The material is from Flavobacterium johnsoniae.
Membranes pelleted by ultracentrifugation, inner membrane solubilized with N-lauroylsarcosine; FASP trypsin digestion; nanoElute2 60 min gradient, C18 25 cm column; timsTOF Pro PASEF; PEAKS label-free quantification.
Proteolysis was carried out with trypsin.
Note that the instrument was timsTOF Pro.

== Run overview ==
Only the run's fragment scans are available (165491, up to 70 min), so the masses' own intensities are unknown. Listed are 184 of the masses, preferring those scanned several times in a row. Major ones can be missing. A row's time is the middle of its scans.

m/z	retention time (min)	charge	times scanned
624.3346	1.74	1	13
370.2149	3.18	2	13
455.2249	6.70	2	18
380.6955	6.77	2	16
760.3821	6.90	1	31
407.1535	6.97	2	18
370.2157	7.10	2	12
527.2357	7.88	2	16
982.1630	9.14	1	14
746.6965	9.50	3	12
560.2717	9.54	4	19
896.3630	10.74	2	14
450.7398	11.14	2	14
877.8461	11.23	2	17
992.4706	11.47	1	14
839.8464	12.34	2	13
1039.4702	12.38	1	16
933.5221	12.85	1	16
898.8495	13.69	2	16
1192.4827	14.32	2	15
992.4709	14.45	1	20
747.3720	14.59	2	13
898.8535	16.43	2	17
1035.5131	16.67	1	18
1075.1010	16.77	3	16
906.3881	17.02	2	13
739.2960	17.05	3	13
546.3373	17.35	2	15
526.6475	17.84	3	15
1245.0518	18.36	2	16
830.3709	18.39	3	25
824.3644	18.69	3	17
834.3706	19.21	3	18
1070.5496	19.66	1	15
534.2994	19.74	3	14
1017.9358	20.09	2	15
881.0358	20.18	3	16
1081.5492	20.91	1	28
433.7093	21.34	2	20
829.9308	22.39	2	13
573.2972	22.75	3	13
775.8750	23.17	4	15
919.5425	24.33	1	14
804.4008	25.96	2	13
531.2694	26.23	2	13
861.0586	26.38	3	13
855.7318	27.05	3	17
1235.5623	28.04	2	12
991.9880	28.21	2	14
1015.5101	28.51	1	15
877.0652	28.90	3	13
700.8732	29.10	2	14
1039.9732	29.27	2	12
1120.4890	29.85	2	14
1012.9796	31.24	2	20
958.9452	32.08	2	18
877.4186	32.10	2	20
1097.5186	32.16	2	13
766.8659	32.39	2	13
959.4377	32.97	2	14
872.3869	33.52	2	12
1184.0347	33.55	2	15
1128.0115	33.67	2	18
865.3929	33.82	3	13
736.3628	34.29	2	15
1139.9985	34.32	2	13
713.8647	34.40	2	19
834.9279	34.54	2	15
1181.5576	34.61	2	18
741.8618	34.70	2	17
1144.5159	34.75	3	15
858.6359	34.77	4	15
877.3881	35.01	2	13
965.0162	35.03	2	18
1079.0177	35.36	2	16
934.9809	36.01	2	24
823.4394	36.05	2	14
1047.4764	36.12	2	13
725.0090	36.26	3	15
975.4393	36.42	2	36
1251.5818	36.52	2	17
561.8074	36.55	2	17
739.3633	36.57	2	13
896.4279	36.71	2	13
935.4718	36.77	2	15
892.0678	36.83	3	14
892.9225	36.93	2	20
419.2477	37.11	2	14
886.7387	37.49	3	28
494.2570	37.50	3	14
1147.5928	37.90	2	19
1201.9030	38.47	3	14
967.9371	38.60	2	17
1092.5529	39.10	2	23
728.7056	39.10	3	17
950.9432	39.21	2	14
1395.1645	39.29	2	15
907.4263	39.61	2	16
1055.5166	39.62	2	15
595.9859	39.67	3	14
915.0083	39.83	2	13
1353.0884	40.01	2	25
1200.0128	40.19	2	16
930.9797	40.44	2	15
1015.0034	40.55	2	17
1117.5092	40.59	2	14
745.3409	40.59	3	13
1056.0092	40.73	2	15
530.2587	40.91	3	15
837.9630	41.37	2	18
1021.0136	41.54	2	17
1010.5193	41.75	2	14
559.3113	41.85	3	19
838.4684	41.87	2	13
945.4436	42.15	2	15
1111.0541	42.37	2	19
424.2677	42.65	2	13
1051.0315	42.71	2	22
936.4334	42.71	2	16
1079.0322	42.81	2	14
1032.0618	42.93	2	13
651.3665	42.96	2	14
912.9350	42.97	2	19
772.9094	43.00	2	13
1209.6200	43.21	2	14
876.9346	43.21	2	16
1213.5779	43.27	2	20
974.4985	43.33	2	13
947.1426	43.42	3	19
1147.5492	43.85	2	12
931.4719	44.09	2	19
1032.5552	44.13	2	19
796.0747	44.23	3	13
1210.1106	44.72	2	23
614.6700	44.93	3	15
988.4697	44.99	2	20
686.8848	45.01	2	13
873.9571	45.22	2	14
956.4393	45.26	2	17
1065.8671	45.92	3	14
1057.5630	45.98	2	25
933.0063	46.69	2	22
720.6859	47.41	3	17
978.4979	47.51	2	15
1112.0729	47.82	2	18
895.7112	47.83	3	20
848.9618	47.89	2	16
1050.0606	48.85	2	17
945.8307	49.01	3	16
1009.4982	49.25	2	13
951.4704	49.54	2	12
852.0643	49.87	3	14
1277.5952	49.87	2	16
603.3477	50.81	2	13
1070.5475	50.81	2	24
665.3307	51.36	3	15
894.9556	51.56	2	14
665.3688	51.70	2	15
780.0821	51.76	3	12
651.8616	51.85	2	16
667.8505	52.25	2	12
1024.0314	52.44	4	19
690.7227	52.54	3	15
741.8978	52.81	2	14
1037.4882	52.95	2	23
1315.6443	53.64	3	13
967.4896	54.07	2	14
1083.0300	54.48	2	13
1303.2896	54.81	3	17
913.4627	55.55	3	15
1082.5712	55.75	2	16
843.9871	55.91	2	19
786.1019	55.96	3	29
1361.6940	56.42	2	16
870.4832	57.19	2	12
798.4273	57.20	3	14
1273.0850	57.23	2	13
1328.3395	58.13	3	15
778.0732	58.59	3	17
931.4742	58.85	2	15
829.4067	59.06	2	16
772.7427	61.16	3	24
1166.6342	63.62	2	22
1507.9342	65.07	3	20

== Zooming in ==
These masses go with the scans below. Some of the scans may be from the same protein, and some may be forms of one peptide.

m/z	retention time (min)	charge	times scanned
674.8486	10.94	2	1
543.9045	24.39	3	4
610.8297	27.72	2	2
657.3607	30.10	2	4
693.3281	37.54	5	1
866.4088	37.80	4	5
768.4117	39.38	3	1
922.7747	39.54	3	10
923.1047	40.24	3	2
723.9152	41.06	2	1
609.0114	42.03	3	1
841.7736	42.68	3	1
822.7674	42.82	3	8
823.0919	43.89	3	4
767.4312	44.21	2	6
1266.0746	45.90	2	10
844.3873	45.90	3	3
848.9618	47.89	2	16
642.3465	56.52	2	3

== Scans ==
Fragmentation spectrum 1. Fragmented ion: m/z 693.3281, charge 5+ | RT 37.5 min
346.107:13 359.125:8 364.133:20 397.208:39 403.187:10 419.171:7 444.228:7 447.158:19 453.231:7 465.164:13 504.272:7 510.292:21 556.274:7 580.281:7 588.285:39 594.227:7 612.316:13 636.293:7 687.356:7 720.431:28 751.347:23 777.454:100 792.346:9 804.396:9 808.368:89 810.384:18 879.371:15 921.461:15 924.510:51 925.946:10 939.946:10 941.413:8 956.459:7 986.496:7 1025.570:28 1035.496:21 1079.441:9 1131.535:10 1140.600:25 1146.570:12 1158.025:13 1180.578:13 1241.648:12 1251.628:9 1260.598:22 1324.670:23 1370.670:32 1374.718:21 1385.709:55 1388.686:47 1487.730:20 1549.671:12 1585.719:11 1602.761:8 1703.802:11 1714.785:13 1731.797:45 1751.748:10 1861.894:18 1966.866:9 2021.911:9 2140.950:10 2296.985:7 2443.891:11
Matches:
#1 HHSSQGGIKDVNLNDEFYDTGLNIGYGQNNR (probable, 90%)
Protein: TonB-dependent receptor (Fjoh_2248, A5FHN6)
Fragment ions:
* 808.368 = y7
* 1731.797 = b16
* 588.285 = y5
* 751.347 = y6
* 1260.598 = b12
* 1035.496 = y9
* 1487.730 = b14
* 921.461 = y8
* 1158.025 = b21++
* 1714.785 = b16-NH3
* 1146.570 = b11
* 1703.802 = a16
* 1585.719 = b15-NH3
* 939.946 = b17++
* 1131.535 = y10-NH3
* 1602.761 = b15
* 2296.985 = b21-H2O
* 687.356 = b13++

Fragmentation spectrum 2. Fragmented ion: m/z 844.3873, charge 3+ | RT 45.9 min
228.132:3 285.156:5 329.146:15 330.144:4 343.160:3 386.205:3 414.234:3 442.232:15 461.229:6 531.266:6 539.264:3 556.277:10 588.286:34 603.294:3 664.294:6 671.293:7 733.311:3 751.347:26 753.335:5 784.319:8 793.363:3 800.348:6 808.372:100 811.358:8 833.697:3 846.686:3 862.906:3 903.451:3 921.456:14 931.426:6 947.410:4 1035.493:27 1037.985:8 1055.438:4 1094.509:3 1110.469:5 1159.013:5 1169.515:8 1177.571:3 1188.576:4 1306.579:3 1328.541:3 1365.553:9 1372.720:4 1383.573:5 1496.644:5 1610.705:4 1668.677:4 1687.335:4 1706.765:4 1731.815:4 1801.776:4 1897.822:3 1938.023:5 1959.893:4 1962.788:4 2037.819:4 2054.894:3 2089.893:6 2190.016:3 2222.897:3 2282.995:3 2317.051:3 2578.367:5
Compared with scan 1, the neutral mass is about 931.46 Da lighter. The peaks in common include scan 1's y5, y6, y7, y8 and y9. Shifted by that mass: that scan's b14 to 556.277 (b5 here), b15 to 671.293 (b6 here), b16 to 800.348 (b7 here).
Matches:
#1 DVNLNDEFYDTGLNIGYGQNNR (confident, 99%)
Protein: TonB-dependent receptor (Fjoh_2248, A5FHN6)
Fragment ions:
* 808.372 = y7
* 588.286 = y5
* 1035.493 = y9
* 751.347 = y6
* 329.146 = b3
* 442.232 = b4
* 921.456 = y8
* 556.277 = b5
* 1365.553 = b12-H2O
* 671.293 = b6
* 2089.893 = y18
* 800.348 = b7
* 531.266 = y4
* 461.229 = y8++
* 1110.469 = b9
* 1383.573 = b12
* 1496.644 = b13
* 285.156 = internal GLN
* 1159.013 = y20++
* 947.410 = b8
* 1610.705 = b14
* 1731.815 = y15
* 1188.576 = y11-NH3
* 1706.765 = b15-NH3
* 2317.051 = y20
* 414.234 = a4
* 386.205 = internal TGLN
* 603.294 = y11++
* 343.160 = internal LND

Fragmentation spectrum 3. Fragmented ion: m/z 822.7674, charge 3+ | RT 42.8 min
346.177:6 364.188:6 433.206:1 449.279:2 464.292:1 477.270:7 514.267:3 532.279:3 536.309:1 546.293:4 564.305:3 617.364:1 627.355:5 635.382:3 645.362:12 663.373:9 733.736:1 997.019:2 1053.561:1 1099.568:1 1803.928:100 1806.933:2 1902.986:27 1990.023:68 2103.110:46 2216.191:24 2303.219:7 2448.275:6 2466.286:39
Matches:
#1 YSILSVPVASTFTPSKGNAQGVDK (probable, 90%)
Protein: TonB-dependent receptor (Fjoh_2248, A5FHN6)
Fragment ions:
* 1803.928 = y18
* 1990.023 = y20
* 2103.110 = y21
* 2466.286 = precursor
* 1902.986 = y19
* 2216.191 = y22
* 645.362 = b6-H2O
* 663.373 = b6
* 2303.219 = y23
* 477.270 = b4
* 346.177 = b3-H2O
* 364.188 = b3
* 546.293 = y5
* 564.305 = b5
* 635.382 = a6
* 449.279 = a4
* 433.206 = internal FTPS
* 1053.561 = b21++
* 536.309 = a5

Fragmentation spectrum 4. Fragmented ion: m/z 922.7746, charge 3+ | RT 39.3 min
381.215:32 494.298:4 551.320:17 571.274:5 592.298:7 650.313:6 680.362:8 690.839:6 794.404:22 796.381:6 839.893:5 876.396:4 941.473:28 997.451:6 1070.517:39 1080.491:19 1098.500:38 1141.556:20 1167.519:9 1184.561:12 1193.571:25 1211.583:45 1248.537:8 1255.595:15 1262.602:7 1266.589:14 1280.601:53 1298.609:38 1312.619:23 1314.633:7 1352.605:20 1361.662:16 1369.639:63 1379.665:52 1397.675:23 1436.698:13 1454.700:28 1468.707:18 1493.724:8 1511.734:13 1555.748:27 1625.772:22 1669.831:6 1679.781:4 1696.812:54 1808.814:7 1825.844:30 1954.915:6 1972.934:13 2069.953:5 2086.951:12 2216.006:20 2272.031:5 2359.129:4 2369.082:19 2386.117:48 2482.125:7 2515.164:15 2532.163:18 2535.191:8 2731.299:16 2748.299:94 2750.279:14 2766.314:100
Matches:
#1 GINPNHSYNTISVGGNAEFNEGIFSK (confident, 99%)
Protein: TonB-dependent receptor (Fjoh_2248, A5FHN6)
Fragment ions:
* 2766.314 = precursor
* 1369.639 = y13
* 1696.812 = b17
* 1280.601 = b12-H2O
* 1379.665 = b13-H2O
* 2386.117 = b23
* 1211.583 = b11
* 1070.517 = y9
* 1298.609 = b12
* 1098.500 = b10
* 381.215 = y3
* 1825.844 = b18
* 941.473 = y8
* 1454.700 = b14
* 1555.748 = y15
* 1193.571 = b23++
* 1312.619 = y12
* 1397.675 = b13
* 1625.772 = b16
* 794.404 = y7
* 1141.556 = y10
* 1352.605 = y13-NH3
* 2216.006 = b21
* 2369.082 = b23-NH3
* 1080.491 = b10-H2O
* 1468.707 = y14
* 551.320 = y5
* 1255.595 = y11
* 2515.164 = b24-H2O
* 1511.734 = b15
* 1436.698 = b14-H2O
* 1972.934 = b19
* 1184.561 = b23-H2O++
* 2086.951 = b20
* 1493.724 = b15-H2O
* 680.362 = y6
* 1808.814 = b18-NH3
* 1954.915 = b19-H2O
* 690.839 = b13-NH3++
* 997.451 = b9
* 839.893 = b17-H2O++
* 2069.953 = b20-NH3
* 571.274 = y10++
* 1679.781 = b17-NH3
* 494.298 = y4

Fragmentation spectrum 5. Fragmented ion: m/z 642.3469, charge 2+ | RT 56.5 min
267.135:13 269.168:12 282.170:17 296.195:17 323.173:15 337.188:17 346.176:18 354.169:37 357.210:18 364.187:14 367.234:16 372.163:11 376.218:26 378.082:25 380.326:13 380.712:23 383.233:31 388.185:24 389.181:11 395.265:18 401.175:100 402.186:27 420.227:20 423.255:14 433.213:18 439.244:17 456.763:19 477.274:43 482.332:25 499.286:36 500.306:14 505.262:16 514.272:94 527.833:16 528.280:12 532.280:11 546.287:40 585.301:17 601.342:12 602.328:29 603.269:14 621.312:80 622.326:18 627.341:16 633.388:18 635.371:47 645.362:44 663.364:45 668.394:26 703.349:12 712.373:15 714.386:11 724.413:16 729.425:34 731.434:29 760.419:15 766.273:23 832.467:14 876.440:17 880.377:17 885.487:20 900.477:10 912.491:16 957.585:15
Relative to scan 3, the neutral mass is about 1182.60 Da lighter. Shared peaks include that scan's b3, b4 and b6. Moved by the same mass: that scan's y18 to 621.312 (y6 here).
Matches:
#1 YSILSVPVASTF (confident, 99%)
Protein: TonB-dependent receptor (Fjoh_2248, A5FHN6)
Fragment ions:
* 621.312 = y6
* 663.364 = b6
* 645.362 = b6-H2O
* 477.274 = b4
* 546.287 = b5-H2O
* 354.169 = y3
* 346.176 = b3-H2O
* 296.195 = internal VPV
* 367.234 = internal VPVA
* 760.419 = b7
* 364.187 = b3
* 267.135 = y2

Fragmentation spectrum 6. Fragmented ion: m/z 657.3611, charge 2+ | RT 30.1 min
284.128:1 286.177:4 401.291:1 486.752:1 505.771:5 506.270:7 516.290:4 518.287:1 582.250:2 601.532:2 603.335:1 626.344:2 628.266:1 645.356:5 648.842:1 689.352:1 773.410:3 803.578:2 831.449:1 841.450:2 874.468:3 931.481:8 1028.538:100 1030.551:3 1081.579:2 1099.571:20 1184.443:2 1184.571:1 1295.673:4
Matches:
#1 TLAPGTQEDLIR (confident, 99%)
Protein: TonB-dependent receptor (Fjoh_2248, A5FHN6)
Fragment ions:
* 1028.538 = y9
* 1099.571 = y10
* 931.481 = y8
* 505.771 = y9-H2O++
* 645.356 = y5
* 286.177 = b3
* 773.410 = y6
* 874.468 = y7
* 1081.579 = y10-H2O
* 648.842 = precursor-NH3++
* 401.291 = y3

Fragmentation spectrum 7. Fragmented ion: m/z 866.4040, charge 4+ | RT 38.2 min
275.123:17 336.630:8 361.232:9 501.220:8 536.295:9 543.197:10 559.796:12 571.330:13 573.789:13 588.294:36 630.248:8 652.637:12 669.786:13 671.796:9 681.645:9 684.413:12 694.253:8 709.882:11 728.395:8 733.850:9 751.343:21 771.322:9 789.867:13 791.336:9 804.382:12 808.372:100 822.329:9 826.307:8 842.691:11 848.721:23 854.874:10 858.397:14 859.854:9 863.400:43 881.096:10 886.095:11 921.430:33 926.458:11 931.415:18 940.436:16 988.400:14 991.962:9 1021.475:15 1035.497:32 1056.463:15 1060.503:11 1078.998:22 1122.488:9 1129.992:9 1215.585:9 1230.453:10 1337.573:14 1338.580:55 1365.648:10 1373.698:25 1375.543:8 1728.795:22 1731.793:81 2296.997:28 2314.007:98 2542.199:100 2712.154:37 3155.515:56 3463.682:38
Same neutral mass as scan 1, at another charge. The peaks in common include scan 1's b16, y5, y6, y7 and y9.
Matches:
#1 HHSSQGGIKDVNLNDEFYDTGLNIGYGQNNR (probable, 90%)
Protein: TonB-dependent receptor (Fjoh_2248, A5FHN6)
Fragment ions:
* 2542.199 = b23
* 808.372 = y7
* 1731.793 = b16
* 588.294 = y5
* 1035.497 = y9
* 2296.997 = b21-H2O
* 1373.698 = b13
* 1078.998 = b19++
* 751.343 = y6
* 931.415 = b17-NH3++
* 275.123 = b2
* 1021.475 = b18++
* 573.789 = b11++
* 804.382 = b8
* 791.336 = y7-NH3

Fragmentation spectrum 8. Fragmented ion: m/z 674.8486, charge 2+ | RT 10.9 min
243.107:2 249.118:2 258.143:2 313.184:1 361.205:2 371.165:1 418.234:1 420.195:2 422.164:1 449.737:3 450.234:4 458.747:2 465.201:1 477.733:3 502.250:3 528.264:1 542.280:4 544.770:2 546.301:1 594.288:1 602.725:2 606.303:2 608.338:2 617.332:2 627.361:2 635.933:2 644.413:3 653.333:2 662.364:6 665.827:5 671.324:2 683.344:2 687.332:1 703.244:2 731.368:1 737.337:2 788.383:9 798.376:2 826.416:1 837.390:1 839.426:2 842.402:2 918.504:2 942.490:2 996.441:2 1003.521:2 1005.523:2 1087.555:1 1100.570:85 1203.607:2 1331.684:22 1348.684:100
Matches:
#1 FTPSKGNAQGVDK (confident, 99%)
Protein: TonB-dependent receptor (Fjoh_2248, A5FHN6)
Fragment ions:
* 1348.684 = precursor
* 1100.570 = y11
* 788.383 = y8
* 450.234 = y9-NH3++
* 542.280 = y11-NH3++
* 449.737 = y9-H2O++
* 243.107 = internal GNA
* 1003.521 = y10
* 617.332 = y6
* 458.747 = y9++
* 361.205 = y3
* 418.234 = y4
* 731.368 = y7
* 371.165 = internal GNAQ
* 1087.555 = b11

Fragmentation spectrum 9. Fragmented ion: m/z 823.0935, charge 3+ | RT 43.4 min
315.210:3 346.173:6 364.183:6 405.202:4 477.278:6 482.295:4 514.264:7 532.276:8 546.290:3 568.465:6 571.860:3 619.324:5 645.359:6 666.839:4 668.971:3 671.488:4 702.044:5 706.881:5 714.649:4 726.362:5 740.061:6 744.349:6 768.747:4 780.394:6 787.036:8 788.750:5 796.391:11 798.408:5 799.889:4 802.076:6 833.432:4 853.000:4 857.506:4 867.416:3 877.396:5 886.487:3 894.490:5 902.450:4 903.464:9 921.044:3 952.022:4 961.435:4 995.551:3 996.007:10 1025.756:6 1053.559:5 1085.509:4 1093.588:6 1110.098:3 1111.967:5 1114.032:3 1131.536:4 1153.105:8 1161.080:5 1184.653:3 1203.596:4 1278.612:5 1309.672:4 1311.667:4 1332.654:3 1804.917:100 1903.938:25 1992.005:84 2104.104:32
Matches:
#1 YSILSVPVASTFTPSKGN[+0.9840]AQGVDK (unlikely, 25%)
#2 YSILSVPVASTFTPSKGNAQ[+0.9840]GVDK (unlikely, 10%)
Protein: TonB-dependent receptor (Fjoh_2248, A5FHN6), if the peptide is right
Fragment ions for the first candidate:
* 1804.917 = y18
* 2104.104 = y21
* 1903.938 = y19
* 796.391 = y16-NH3++
* 996.007 = y20++
* 364.183 = b3
* 477.278 = b4
* 645.359 = b6-H2O
* 346.173 = b3-H2O
* 1161.080 = b23++
* 768.747 = y23+++
* 546.290 = y5
* 1332.654 = y13-NH3

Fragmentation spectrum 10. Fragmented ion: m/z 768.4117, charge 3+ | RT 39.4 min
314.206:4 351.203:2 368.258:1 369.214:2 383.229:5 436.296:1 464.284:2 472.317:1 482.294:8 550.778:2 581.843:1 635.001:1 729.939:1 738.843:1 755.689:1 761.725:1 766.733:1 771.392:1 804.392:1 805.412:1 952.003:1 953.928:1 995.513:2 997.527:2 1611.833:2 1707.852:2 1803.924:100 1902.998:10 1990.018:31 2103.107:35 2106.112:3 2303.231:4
Compared with scan 3, this peptide measures about 163.07 Da lighter. Shared peaks include that scan's y18, y19, y20 and y21. Shifted by that mass: that scan's b4 to 314.206 (b3 here).
Matches:
#1 SILSVPVASTFTPSKGNAQGVDK (probable, 90%)
Protein: TonB-dependent receptor (Fjoh_2248, A5FHN6)
Fragment ions:
* 1803.924 = y18
* 2103.107 = y21
* 1990.018 = y20
* 1902.998 = y19
* 482.294 = b5-H2O
* 383.229 = b4-H2O
* 314.206 = b3
* 2303.231 = precursor
* 550.778 = y11++
* 995.513 = y20++
* 952.003 = y19++
* 804.392 = y16++

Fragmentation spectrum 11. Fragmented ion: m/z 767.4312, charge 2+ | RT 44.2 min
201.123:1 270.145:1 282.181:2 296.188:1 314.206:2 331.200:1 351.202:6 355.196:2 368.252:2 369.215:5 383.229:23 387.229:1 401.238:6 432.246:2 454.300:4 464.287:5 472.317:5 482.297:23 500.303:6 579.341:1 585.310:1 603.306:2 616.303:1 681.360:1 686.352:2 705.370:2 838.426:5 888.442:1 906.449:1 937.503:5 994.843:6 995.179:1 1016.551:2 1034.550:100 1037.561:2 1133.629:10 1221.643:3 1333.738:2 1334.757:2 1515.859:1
Against scan 10, the neutral mass is about 769.37 Da lighter. Recurring here: scan 10's b3. Moved by the same mass: scan 10's y18 to 1034.550 (y10 here), y19 to 1133.629 (y11 here), y21 to 1333.738 (y13 here).
Matches:
#1 SILSVPVASTFTPSK (confident, 99%)
Protein: TonB-dependent receptor (Fjoh_2248, A5FHN6)
Fragment ions:
* 1034.550 = y10
* 383.229 = b4-H2O
* 482.297 = b5-H2O
* 1133.629 = y11
* 500.303 = b5
* 401.238 = b4
* 838.426 = y8
* 937.503 = y9
* 314.206 = b3
* 1333.738 = y13
* 355.196 = internal PVAS
* 1016.551 = y10-H2O
* 432.246 = y4
* 201.123 = b2
* 579.341 = b6-H2O
* 331.200 = y3

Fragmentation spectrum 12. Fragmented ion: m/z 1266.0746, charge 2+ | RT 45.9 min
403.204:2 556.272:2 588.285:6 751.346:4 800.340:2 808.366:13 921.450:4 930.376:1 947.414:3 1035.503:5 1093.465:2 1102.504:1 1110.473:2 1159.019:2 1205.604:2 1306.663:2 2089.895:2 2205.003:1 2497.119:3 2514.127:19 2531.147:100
The same neutral mass as scan 2, in a different charge state and at about the same time. Shared peaks include that scan's b9, y5, y6, y7, y8, y9, y18 and y20++.
Matches:
#1 DVNLNDEFYDTGLNIGYGQNNR (confident, 99%)
Protein: TonB-dependent receptor (Fjoh_2248, A5FHN6)
Fragment ions:
* 2531.147 = precursor
* 808.366 = y7
* 588.285 = y5
* 1035.503 = y9
* 921.450 = y8
* 751.346 = y6
* 947.414 = b8
* 1306.663 = y12
* 1110.473 = b9
* 2089.895 = y18
* 1159.019 = y20++
* 1093.465 = b9-NH3
* 1205.604 = y11
* 403.204 = y3
* 800.340 = b7
* 556.272 = b5
* 930.376 = b8-NH3

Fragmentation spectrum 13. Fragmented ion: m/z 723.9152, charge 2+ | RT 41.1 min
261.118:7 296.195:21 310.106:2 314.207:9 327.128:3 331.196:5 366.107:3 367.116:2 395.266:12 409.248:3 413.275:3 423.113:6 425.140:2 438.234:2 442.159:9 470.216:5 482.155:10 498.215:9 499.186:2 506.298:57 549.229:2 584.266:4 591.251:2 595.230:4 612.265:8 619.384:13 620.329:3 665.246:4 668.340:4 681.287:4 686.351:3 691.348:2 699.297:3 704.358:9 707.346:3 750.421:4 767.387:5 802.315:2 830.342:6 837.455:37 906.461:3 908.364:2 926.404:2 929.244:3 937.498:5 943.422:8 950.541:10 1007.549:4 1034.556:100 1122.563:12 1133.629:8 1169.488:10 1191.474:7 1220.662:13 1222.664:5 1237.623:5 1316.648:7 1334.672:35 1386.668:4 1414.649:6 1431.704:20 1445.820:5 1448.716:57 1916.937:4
Relative to scan 11, the neutral mass is about 87.03 Da lighter. Shared peaks include scan 11's y3, y9, y10 and y11. Moved by the same mass: that scan's b4 to 314.207 (b3 here), b5 to 413.275 (b4 here).
Matches:
#1 ILSVPVASTFTPSK (probable, 90%)
Protein: TonB-dependent receptor (Fjoh_2248, A5FHN6)
Fragment ions:
* 1034.556 = y10
* 296.195 = b3-H2O
* 1220.662 = y12
* 395.266 = b4-H2O
* 314.207 = b3
* 1133.629 = y11
* 937.498 = y9
* 331.196 = y3
* 767.387 = y7
* 413.275 = b4

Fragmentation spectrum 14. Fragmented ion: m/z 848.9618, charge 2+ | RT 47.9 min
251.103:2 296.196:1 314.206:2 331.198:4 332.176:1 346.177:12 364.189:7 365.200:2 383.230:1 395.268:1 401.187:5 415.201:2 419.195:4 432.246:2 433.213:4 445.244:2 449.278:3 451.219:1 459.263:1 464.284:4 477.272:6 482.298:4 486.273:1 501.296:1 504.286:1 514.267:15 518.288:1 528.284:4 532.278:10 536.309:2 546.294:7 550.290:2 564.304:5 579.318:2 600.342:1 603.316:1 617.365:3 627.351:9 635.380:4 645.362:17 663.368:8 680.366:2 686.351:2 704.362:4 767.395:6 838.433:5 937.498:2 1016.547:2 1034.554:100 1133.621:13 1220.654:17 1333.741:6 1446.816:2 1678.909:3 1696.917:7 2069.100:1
Relative to scan 11, the neutral mass is about 163.06 Da heavier. The peaks in common include that scan's y3, y4, y8, y9, y10, y11 and y13. Shifted by that mass: scan 11's b2 to 364.189 (b3 here), b3 to 477.272 (b4 here), b4 to 564.304 (b5 here), b5 to 663.368 (b6 here).
Matches:
#1 YSILSVPVASTFTPSK (confident, 99%)
Protein: TonB-dependent receptor (Fjoh_2248, A5FHN6)
Fragment ions:
* 1034.554 = y10
* 645.362 = b6-H2O
* 1220.654 = y12
* 1133.621 = y11
* 346.177 = b3-H2O
* 663.368 = b6
* 546.294 = b5-H2O
* 364.189 = b3
* 1696.917 = precursor
* 1333.741 = y13
* 767.395 = y7
* 477.272 = b4
* 564.304 = b5
* 838.433 = y8
* 331.198 = y3
* 635.380 = a6
* 449.278 = a4
* 937.498 = y9
* 432.246 = y4
* 1016.547 = y10-H2O
* 314.206 = internal SIL
* 1446.816 = y14
* 251.103 = b2
* 680.366 = y6
* 536.309 = a5
* 579.318 = y5
* 383.230 = internal SVPV
* 459.263 = b4-H2O
* 296.196 = internal VPV
* 603.316 = internal PVASTF

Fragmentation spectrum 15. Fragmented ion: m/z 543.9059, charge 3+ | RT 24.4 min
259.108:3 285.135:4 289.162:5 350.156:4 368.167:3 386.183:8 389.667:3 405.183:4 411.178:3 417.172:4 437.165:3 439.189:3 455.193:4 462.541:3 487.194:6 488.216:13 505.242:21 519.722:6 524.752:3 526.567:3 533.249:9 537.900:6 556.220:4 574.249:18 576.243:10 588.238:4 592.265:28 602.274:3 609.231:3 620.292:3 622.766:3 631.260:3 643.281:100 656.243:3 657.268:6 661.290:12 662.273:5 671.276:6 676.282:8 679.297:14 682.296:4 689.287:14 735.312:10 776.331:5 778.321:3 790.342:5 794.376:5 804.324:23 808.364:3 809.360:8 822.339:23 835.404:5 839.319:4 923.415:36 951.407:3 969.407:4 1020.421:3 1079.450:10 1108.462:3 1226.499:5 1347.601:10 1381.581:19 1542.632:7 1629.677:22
Matches:
#1 FTHFSDSFS[-18.0106]SSENR (probable, 85%)
Protein: TonB-dependent receptor (Fjoh_2248, A5FHN6)
Fragment ions:
* 643.281 = y6-H2O
* 592.265 = y5
* 804.324 = b7-H2O
* 822.339 = b7
* 505.242 = y4
* 1381.581 = y12
* 574.249 = y5-H2O
* 488.216 = y4-NH3
* 661.290 = y6
* 1079.450 = y10-H2O
* 735.312 = b6
* 533.249 = b4
* 386.183 = b3
* 671.276 = b12++
* 487.194 = internal HFSD
* 537.900 = precursor-H2O+++
* 519.722 = b9++
* 790.342 = y7-H2O
* 289.162 = y2
* 662.273 = b12-H2O++
* 1226.499 = y11-H2O
* 285.135 = internal HF
* 682.296 = y12-H2O++
* 969.407 = b8
* 439.189 = y8-H2O++
* 1020.421 = b9-H2O
* 808.364 = y7
* 437.165 = internal FSDS
* 951.407 = b8-H2O
* 622.766 = y11++
* 620.292 = b5
* 368.167 = b3-H2O
* 602.274 = b5-H2O

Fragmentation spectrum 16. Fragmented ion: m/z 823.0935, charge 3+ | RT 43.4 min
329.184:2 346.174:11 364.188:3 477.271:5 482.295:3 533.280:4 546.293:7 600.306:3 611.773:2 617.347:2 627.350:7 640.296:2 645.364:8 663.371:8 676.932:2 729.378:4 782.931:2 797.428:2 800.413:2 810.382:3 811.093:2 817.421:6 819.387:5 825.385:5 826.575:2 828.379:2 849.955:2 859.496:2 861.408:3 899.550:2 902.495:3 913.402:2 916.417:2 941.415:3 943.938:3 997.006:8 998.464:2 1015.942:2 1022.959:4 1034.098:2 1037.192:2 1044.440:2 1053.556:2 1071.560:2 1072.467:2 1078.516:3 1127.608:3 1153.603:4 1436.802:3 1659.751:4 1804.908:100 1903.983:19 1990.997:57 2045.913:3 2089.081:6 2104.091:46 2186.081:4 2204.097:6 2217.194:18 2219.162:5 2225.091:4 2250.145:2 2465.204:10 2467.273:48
Matches: unknown

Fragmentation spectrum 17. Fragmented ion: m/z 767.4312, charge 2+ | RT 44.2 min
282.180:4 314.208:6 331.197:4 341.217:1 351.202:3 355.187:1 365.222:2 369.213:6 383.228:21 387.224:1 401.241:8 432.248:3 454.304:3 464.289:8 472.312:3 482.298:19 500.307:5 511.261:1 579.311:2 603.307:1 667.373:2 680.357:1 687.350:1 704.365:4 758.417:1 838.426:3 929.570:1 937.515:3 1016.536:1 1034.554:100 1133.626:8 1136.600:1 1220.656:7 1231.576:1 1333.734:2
The same precursor as scan 11 and at about the same time. The peaks in common include scan 11's b5, y3, y4, y8, y9, y10, y11 and y13.
Matches:
#1 SILSVPVASTFTPSK (confident, 99%)
Protein: TonB-dependent receptor (Fjoh_2248, A5FHN6)
Fragment ions:
* 1034.554 = y10
* 383.228 = b4-H2O
* 482.298 = b5-H2O
* 1133.626 = y11
* 401.241 = b4
* 1220.656 = y12
* 314.208 = b3
* 500.307 = b5
* 331.197 = y3
* 937.515 = y9
* 472.312 = a5
* 838.426 = y8
* 432.248 = y4
* 1333.734 = y13
* 667.373 = y13++
* 579.311 = y5
* 680.357 = y6
* 1016.536 = y10-H2O
* 758.417 = precursor-H2O++

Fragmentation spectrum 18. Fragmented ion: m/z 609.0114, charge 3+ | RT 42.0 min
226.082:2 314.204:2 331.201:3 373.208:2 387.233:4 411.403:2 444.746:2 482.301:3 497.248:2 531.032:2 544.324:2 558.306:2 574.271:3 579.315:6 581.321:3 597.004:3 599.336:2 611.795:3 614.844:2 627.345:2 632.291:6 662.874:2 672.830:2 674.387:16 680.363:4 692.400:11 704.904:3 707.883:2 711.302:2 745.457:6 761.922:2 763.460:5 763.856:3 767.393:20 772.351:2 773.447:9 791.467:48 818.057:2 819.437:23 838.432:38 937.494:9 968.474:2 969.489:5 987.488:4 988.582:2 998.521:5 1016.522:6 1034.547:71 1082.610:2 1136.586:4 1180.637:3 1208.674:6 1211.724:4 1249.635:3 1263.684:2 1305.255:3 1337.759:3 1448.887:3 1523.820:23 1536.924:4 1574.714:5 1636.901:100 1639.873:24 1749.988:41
Compared with scan 14, the neutral mass is about 128.10 Da heavier. Shared peaks include that scan's y3, y5, y6, y7, y8, y9 and y10. Moved by the same mass: scan 14's b5 to 692.400 (b6 here), b6 to 791.467 (b7 here).
Matches:
#1 KYSILSVPVASTFTPSK (confident, 99%)
Protein: TonB-dependent receptor (Fjoh_2248, A5FHN6)
Fragment ions:
* 1034.547 = y10
* 791.467 = b7
* 838.432 = y8
* 767.393 = y7
* 674.387 = b6-H2O
* 692.400 = b6
* 937.494 = y9
* 579.315 = y5
* 387.233 = b7-H2O++
* 680.363 = y6
* 331.201 = y3
* 558.306 = y11-H2O++

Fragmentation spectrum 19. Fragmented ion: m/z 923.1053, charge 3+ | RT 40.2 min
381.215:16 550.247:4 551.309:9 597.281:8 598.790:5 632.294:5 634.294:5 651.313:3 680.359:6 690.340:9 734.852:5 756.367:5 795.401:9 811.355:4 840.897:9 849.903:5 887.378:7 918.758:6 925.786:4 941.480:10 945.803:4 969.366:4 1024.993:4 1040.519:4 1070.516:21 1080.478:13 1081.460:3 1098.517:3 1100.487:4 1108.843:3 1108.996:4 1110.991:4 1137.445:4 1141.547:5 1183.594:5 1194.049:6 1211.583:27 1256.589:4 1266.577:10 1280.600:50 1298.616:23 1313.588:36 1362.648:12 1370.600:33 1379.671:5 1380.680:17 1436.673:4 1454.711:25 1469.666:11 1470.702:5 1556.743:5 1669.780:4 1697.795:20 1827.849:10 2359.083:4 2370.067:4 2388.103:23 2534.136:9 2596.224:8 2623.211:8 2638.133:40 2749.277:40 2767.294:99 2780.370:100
Compared with scan 4, this peptide measures about 0.99 Da heavier. Shared peaks include scan 4's b12, b14, y3, y5, y6, y8, y9 and y10. Shifted by that mass, divided by the ion's charge: that scan's b17 to 1697.795, b23++ to 1194.049, y11 to 1256.589, y12 to 1313.588, y15 to 1556.743.
Matches:
#1 GINPNHSYNTISVGGN[+0.9840]AEFNEGIFSK (confident, 99%)
Protein: TonB-dependent receptor (Fjoh_2248, A5FHN6)
Fragment ions:
* 2767.294 = precursor
* 1280.600 = b12-H2O
* 1313.588 = y12
* 1370.600 = y13
* 1211.583 = b11
* 1454.711 = b14
* 1298.616 = b12
* 1070.516 = y9
* 1697.795 = b17
* 1380.680 = b13-NH3
* 381.215 = y3
* 1080.478 = b10-H2O
* 1469.666 = y14
* 941.480 = y8
* 2534.136 = b24
* 551.309 = y5
* 690.340 = b13-H2O++
* 840.897 = b17-NH3++
* 597.281 = b11-H2O++
* 1194.049 = b23++
* 680.359 = y6
* 1379.671 = b13-H2O
* 1556.743 = y15
* 1183.594 = a11
* 1141.547 = y10
* 756.367 = b15++
* 1669.780 = y16
* 1100.487 = b21-NH3++
* 1256.589 = y11
* 1108.996 = b21++
* 2370.067 = b23-NH3
* 1436.673 = b14-H2O
* 1081.460 = b10-NH3
* 1098.517 = b10

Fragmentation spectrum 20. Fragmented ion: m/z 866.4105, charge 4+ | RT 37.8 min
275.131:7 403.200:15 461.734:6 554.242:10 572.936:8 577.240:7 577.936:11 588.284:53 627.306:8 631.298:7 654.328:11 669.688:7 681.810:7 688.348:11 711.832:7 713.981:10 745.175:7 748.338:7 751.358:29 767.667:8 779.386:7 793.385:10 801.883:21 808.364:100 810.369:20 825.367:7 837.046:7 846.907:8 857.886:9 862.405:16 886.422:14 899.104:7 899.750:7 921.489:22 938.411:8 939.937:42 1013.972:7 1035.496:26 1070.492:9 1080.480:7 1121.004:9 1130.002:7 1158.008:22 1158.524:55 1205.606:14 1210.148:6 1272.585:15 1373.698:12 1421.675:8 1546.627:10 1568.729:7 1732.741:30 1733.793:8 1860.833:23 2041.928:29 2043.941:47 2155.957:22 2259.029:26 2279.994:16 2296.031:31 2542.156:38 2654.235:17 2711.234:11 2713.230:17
Same neutral mass as scan 1, in a different charge state and at about the same time. The peaks in common include that scan's b17++, b21++, y5, y6, y7 and y9.
Matches:
#1 HHSSQGGIKDVNLNDEFYDTGLNIGYGQNNR (probable, 90%)
Protein: TonB-dependent receptor (Fjoh_2248, A5FHN6)
Fragment ions:
* 808.364 = y7
* 588.284 = y5
* 939.937 = b17++
* 2542.156 = b23
* 2041.928 = b18
* 751.358 = y6
* 1035.496 = y9
* 1860.833 = y16
* 1158.008 = b21++
* 801.883 = b15++
* 403.200 = y3
* 1205.606 = y11
* 1373.698 = b13
* 577.936 = b16+++
* 793.385 = b15-NH3++
* 1070.492 = b19-NH3++
* 1121.004 = b20-NH3++
* 857.886 = b16-NH3++
* 1421.675 = y13
* 577.240 = b5

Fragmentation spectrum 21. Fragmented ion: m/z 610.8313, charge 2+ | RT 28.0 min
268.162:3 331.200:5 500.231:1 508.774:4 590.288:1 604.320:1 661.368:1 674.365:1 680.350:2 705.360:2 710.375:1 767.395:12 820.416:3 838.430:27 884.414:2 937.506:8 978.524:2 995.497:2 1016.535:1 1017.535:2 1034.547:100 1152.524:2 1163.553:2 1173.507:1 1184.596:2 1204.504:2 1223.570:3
Compared with scan 13, this peptide measures about 226.17 Da lighter. Shared peaks include scan 13's y3, y7, y9 and y10.
Matches:
#1 SVPVASTFTPSK (confident, 99%)
Protein: TonB-dependent receptor (Fjoh_2248, A5FHN6)
Fragment ions:
* 1034.547 = y10
* 838.430 = y8
* 767.395 = y7
* 937.506 = y9
* 331.200 = y3
* 508.774 = y10-H2O++
* 820.416 = y8-H2O
* 680.350 = y6
* 1017.535 = y10-NH3
* 1016.535 = y10-H2O

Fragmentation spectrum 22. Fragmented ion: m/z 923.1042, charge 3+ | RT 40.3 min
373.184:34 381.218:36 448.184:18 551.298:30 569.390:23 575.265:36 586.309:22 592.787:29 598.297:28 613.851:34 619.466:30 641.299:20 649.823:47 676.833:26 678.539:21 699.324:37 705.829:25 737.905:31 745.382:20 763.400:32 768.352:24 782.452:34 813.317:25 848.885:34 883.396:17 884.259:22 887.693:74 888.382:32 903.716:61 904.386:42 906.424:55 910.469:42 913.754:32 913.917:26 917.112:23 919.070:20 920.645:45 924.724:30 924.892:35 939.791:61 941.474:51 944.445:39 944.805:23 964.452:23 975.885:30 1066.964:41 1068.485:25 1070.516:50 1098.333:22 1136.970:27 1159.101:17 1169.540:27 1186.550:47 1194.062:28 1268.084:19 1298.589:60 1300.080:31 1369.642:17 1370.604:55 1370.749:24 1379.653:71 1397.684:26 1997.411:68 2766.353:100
Matches:
#1 GINPNHSYNTISVGGN[+0.9840]AEFNEGIFSK (possible, 45%)
#2 GINPNHSYNTISVGGNAEFNEGIFSK as its M+1 isotope (unlikely, 5%)
Protein: TonB-dependent receptor (Fjoh_2248, A5FHN6), if the peptide is right
Fragment ions for the first candidate:
* 1379.653 = b13-H2O
* 1298.589 = b12
* 1370.604 = y13
* 941.474 = y8
* 1070.516 = y9
* 381.218 = y3
* 1194.062 = b23++
* 913.917 = b18++
* 1397.684 = b13
* 917.112 = precursor-H2O+++
* 641.299 = b12-NH3++
* 448.184 = internal FNEG
* 883.396 = b8

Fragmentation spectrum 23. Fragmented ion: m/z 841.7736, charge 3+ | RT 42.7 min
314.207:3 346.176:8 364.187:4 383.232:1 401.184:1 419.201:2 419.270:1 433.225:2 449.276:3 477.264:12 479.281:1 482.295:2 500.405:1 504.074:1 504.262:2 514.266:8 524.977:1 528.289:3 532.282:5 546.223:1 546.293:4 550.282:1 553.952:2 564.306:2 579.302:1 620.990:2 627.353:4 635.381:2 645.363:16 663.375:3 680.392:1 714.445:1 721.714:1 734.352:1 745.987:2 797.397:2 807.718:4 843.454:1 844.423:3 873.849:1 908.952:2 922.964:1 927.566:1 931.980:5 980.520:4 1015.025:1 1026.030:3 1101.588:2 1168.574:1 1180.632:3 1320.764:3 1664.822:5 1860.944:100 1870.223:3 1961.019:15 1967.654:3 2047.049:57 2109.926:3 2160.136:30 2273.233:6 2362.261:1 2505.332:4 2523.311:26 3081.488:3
Matches:
#1 YSILSVPVASTFTPSK[+57.0215]GNAQGVDK (unlikely, 30%)
Protein: TonB-dependent receptor (Fjoh_2248, A5FHN6), if the peptide is right
Fragment ions:
* 1860.944 = y18
* 2047.049 = y20
* 2160.136 = y21
* 2523.311 = precursor
* 645.363 = b6-H2O
* 1961.019 = b19-NH3
* 477.264 = b4
* 346.176 = b3-H2O
* 2273.233 = y22
* 1664.822 = y16
* 364.187 = b3
* 546.293 = y5
* 980.520 = y19++
* 663.375 = b6
* 449.276 = a4
* 1180.632 = y23++
* 314.207 = internal SIL
* 564.306 = b5
* 635.381 = a6
* 797.397 = y15++
* 1015.025 = y20-H2O++
* 383.232 = internal SVPV
* 579.302 = y11++

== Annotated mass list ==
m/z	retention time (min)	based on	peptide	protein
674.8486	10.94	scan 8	FTPSKGNAQGVDK	TonB-dependent receptor (A5FHN6)
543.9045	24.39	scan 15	FTHFSDSFS[-18.0106]SSENR	TonB-dependent receptor (A5FHN6)
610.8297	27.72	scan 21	SVPVASTFTPSK	TonB-dependent receptor (A5FHN6)
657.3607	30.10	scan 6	TLAPGTQEDLIR	TonB-dependent receptor (A5FHN6)
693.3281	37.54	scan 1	HHSSQGGIKDVNLNDEFYDTGLNIGYGQNNR	TonB-dependent receptor (A5FHN6)
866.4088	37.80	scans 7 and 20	HHSSQGGIKDVNLNDEFYDTGLNIGYGQNNR	TonB-dependent receptor (A5FHN6)
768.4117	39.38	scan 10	SILSVPVASTFTPSKGNAQGVDK	TonB-dependent receptor (A5FHN6)
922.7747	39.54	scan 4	GINPNHSYNTISVGGNAEFNEGIFSK	TonB-dependent receptor (A5FHN6)
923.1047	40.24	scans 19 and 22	GINPNHSYNTISVGGN[+0.9840]AEFNEGIFSK	TonB-dependent receptor (A5FHN6)
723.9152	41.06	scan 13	ILSVPVASTFTPSK	TonB-dependent receptor (A5FHN6)
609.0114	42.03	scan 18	KYSILSVPVASTFTPSK	TonB-dependent receptor (A5FHN6)
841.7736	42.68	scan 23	YSILSVPVASTFTPSK[+57.0215]GNAQGVDK (only a guess)	TonB-dependent receptor (A5FHN6), if the peptide is right
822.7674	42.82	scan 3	YSILSVPVASTFTPSKGNAQGVDK	TonB-dependent receptor (A5FHN6)
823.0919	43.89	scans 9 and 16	YSILSVPVASTFTPSKGN[+0.9840]AQGVDK (only a guess)	TonB-dependent receptor (A5FHN6), if the peptide is right
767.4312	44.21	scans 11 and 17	SILSVPVASTFTPSK	TonB-dependent receptor (A5FHN6)
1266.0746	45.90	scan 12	DVNLNDEFYDTGLNIGYGQNNR	TonB-dependent receptor (A5FHN6)
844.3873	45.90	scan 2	DVNLNDEFYDTGLNIGYGQNNR	TonB-dependent receptor (A5FHN6)
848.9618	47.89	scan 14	YSILSVPVASTFTPSK	TonB-dependent receptor (A5FHN6)
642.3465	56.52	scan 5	YSILSVPVASTF	TonB-dependent receptor (A5FHN6)

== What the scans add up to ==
- Scans 1, 2, 3, 4, 5, 6, 7, 8, 10, 11, 12, 13, 14, 15, 17, 18, 19, 20 and 21: 14 peptides of TonB-dependent receptor (Fjoh_2248, A5FHN6). These scans cover residues 70-94, 137-167, 194-231 and 236-249 of its 585 residues. Scans 9, 22 and 23 may belong here too.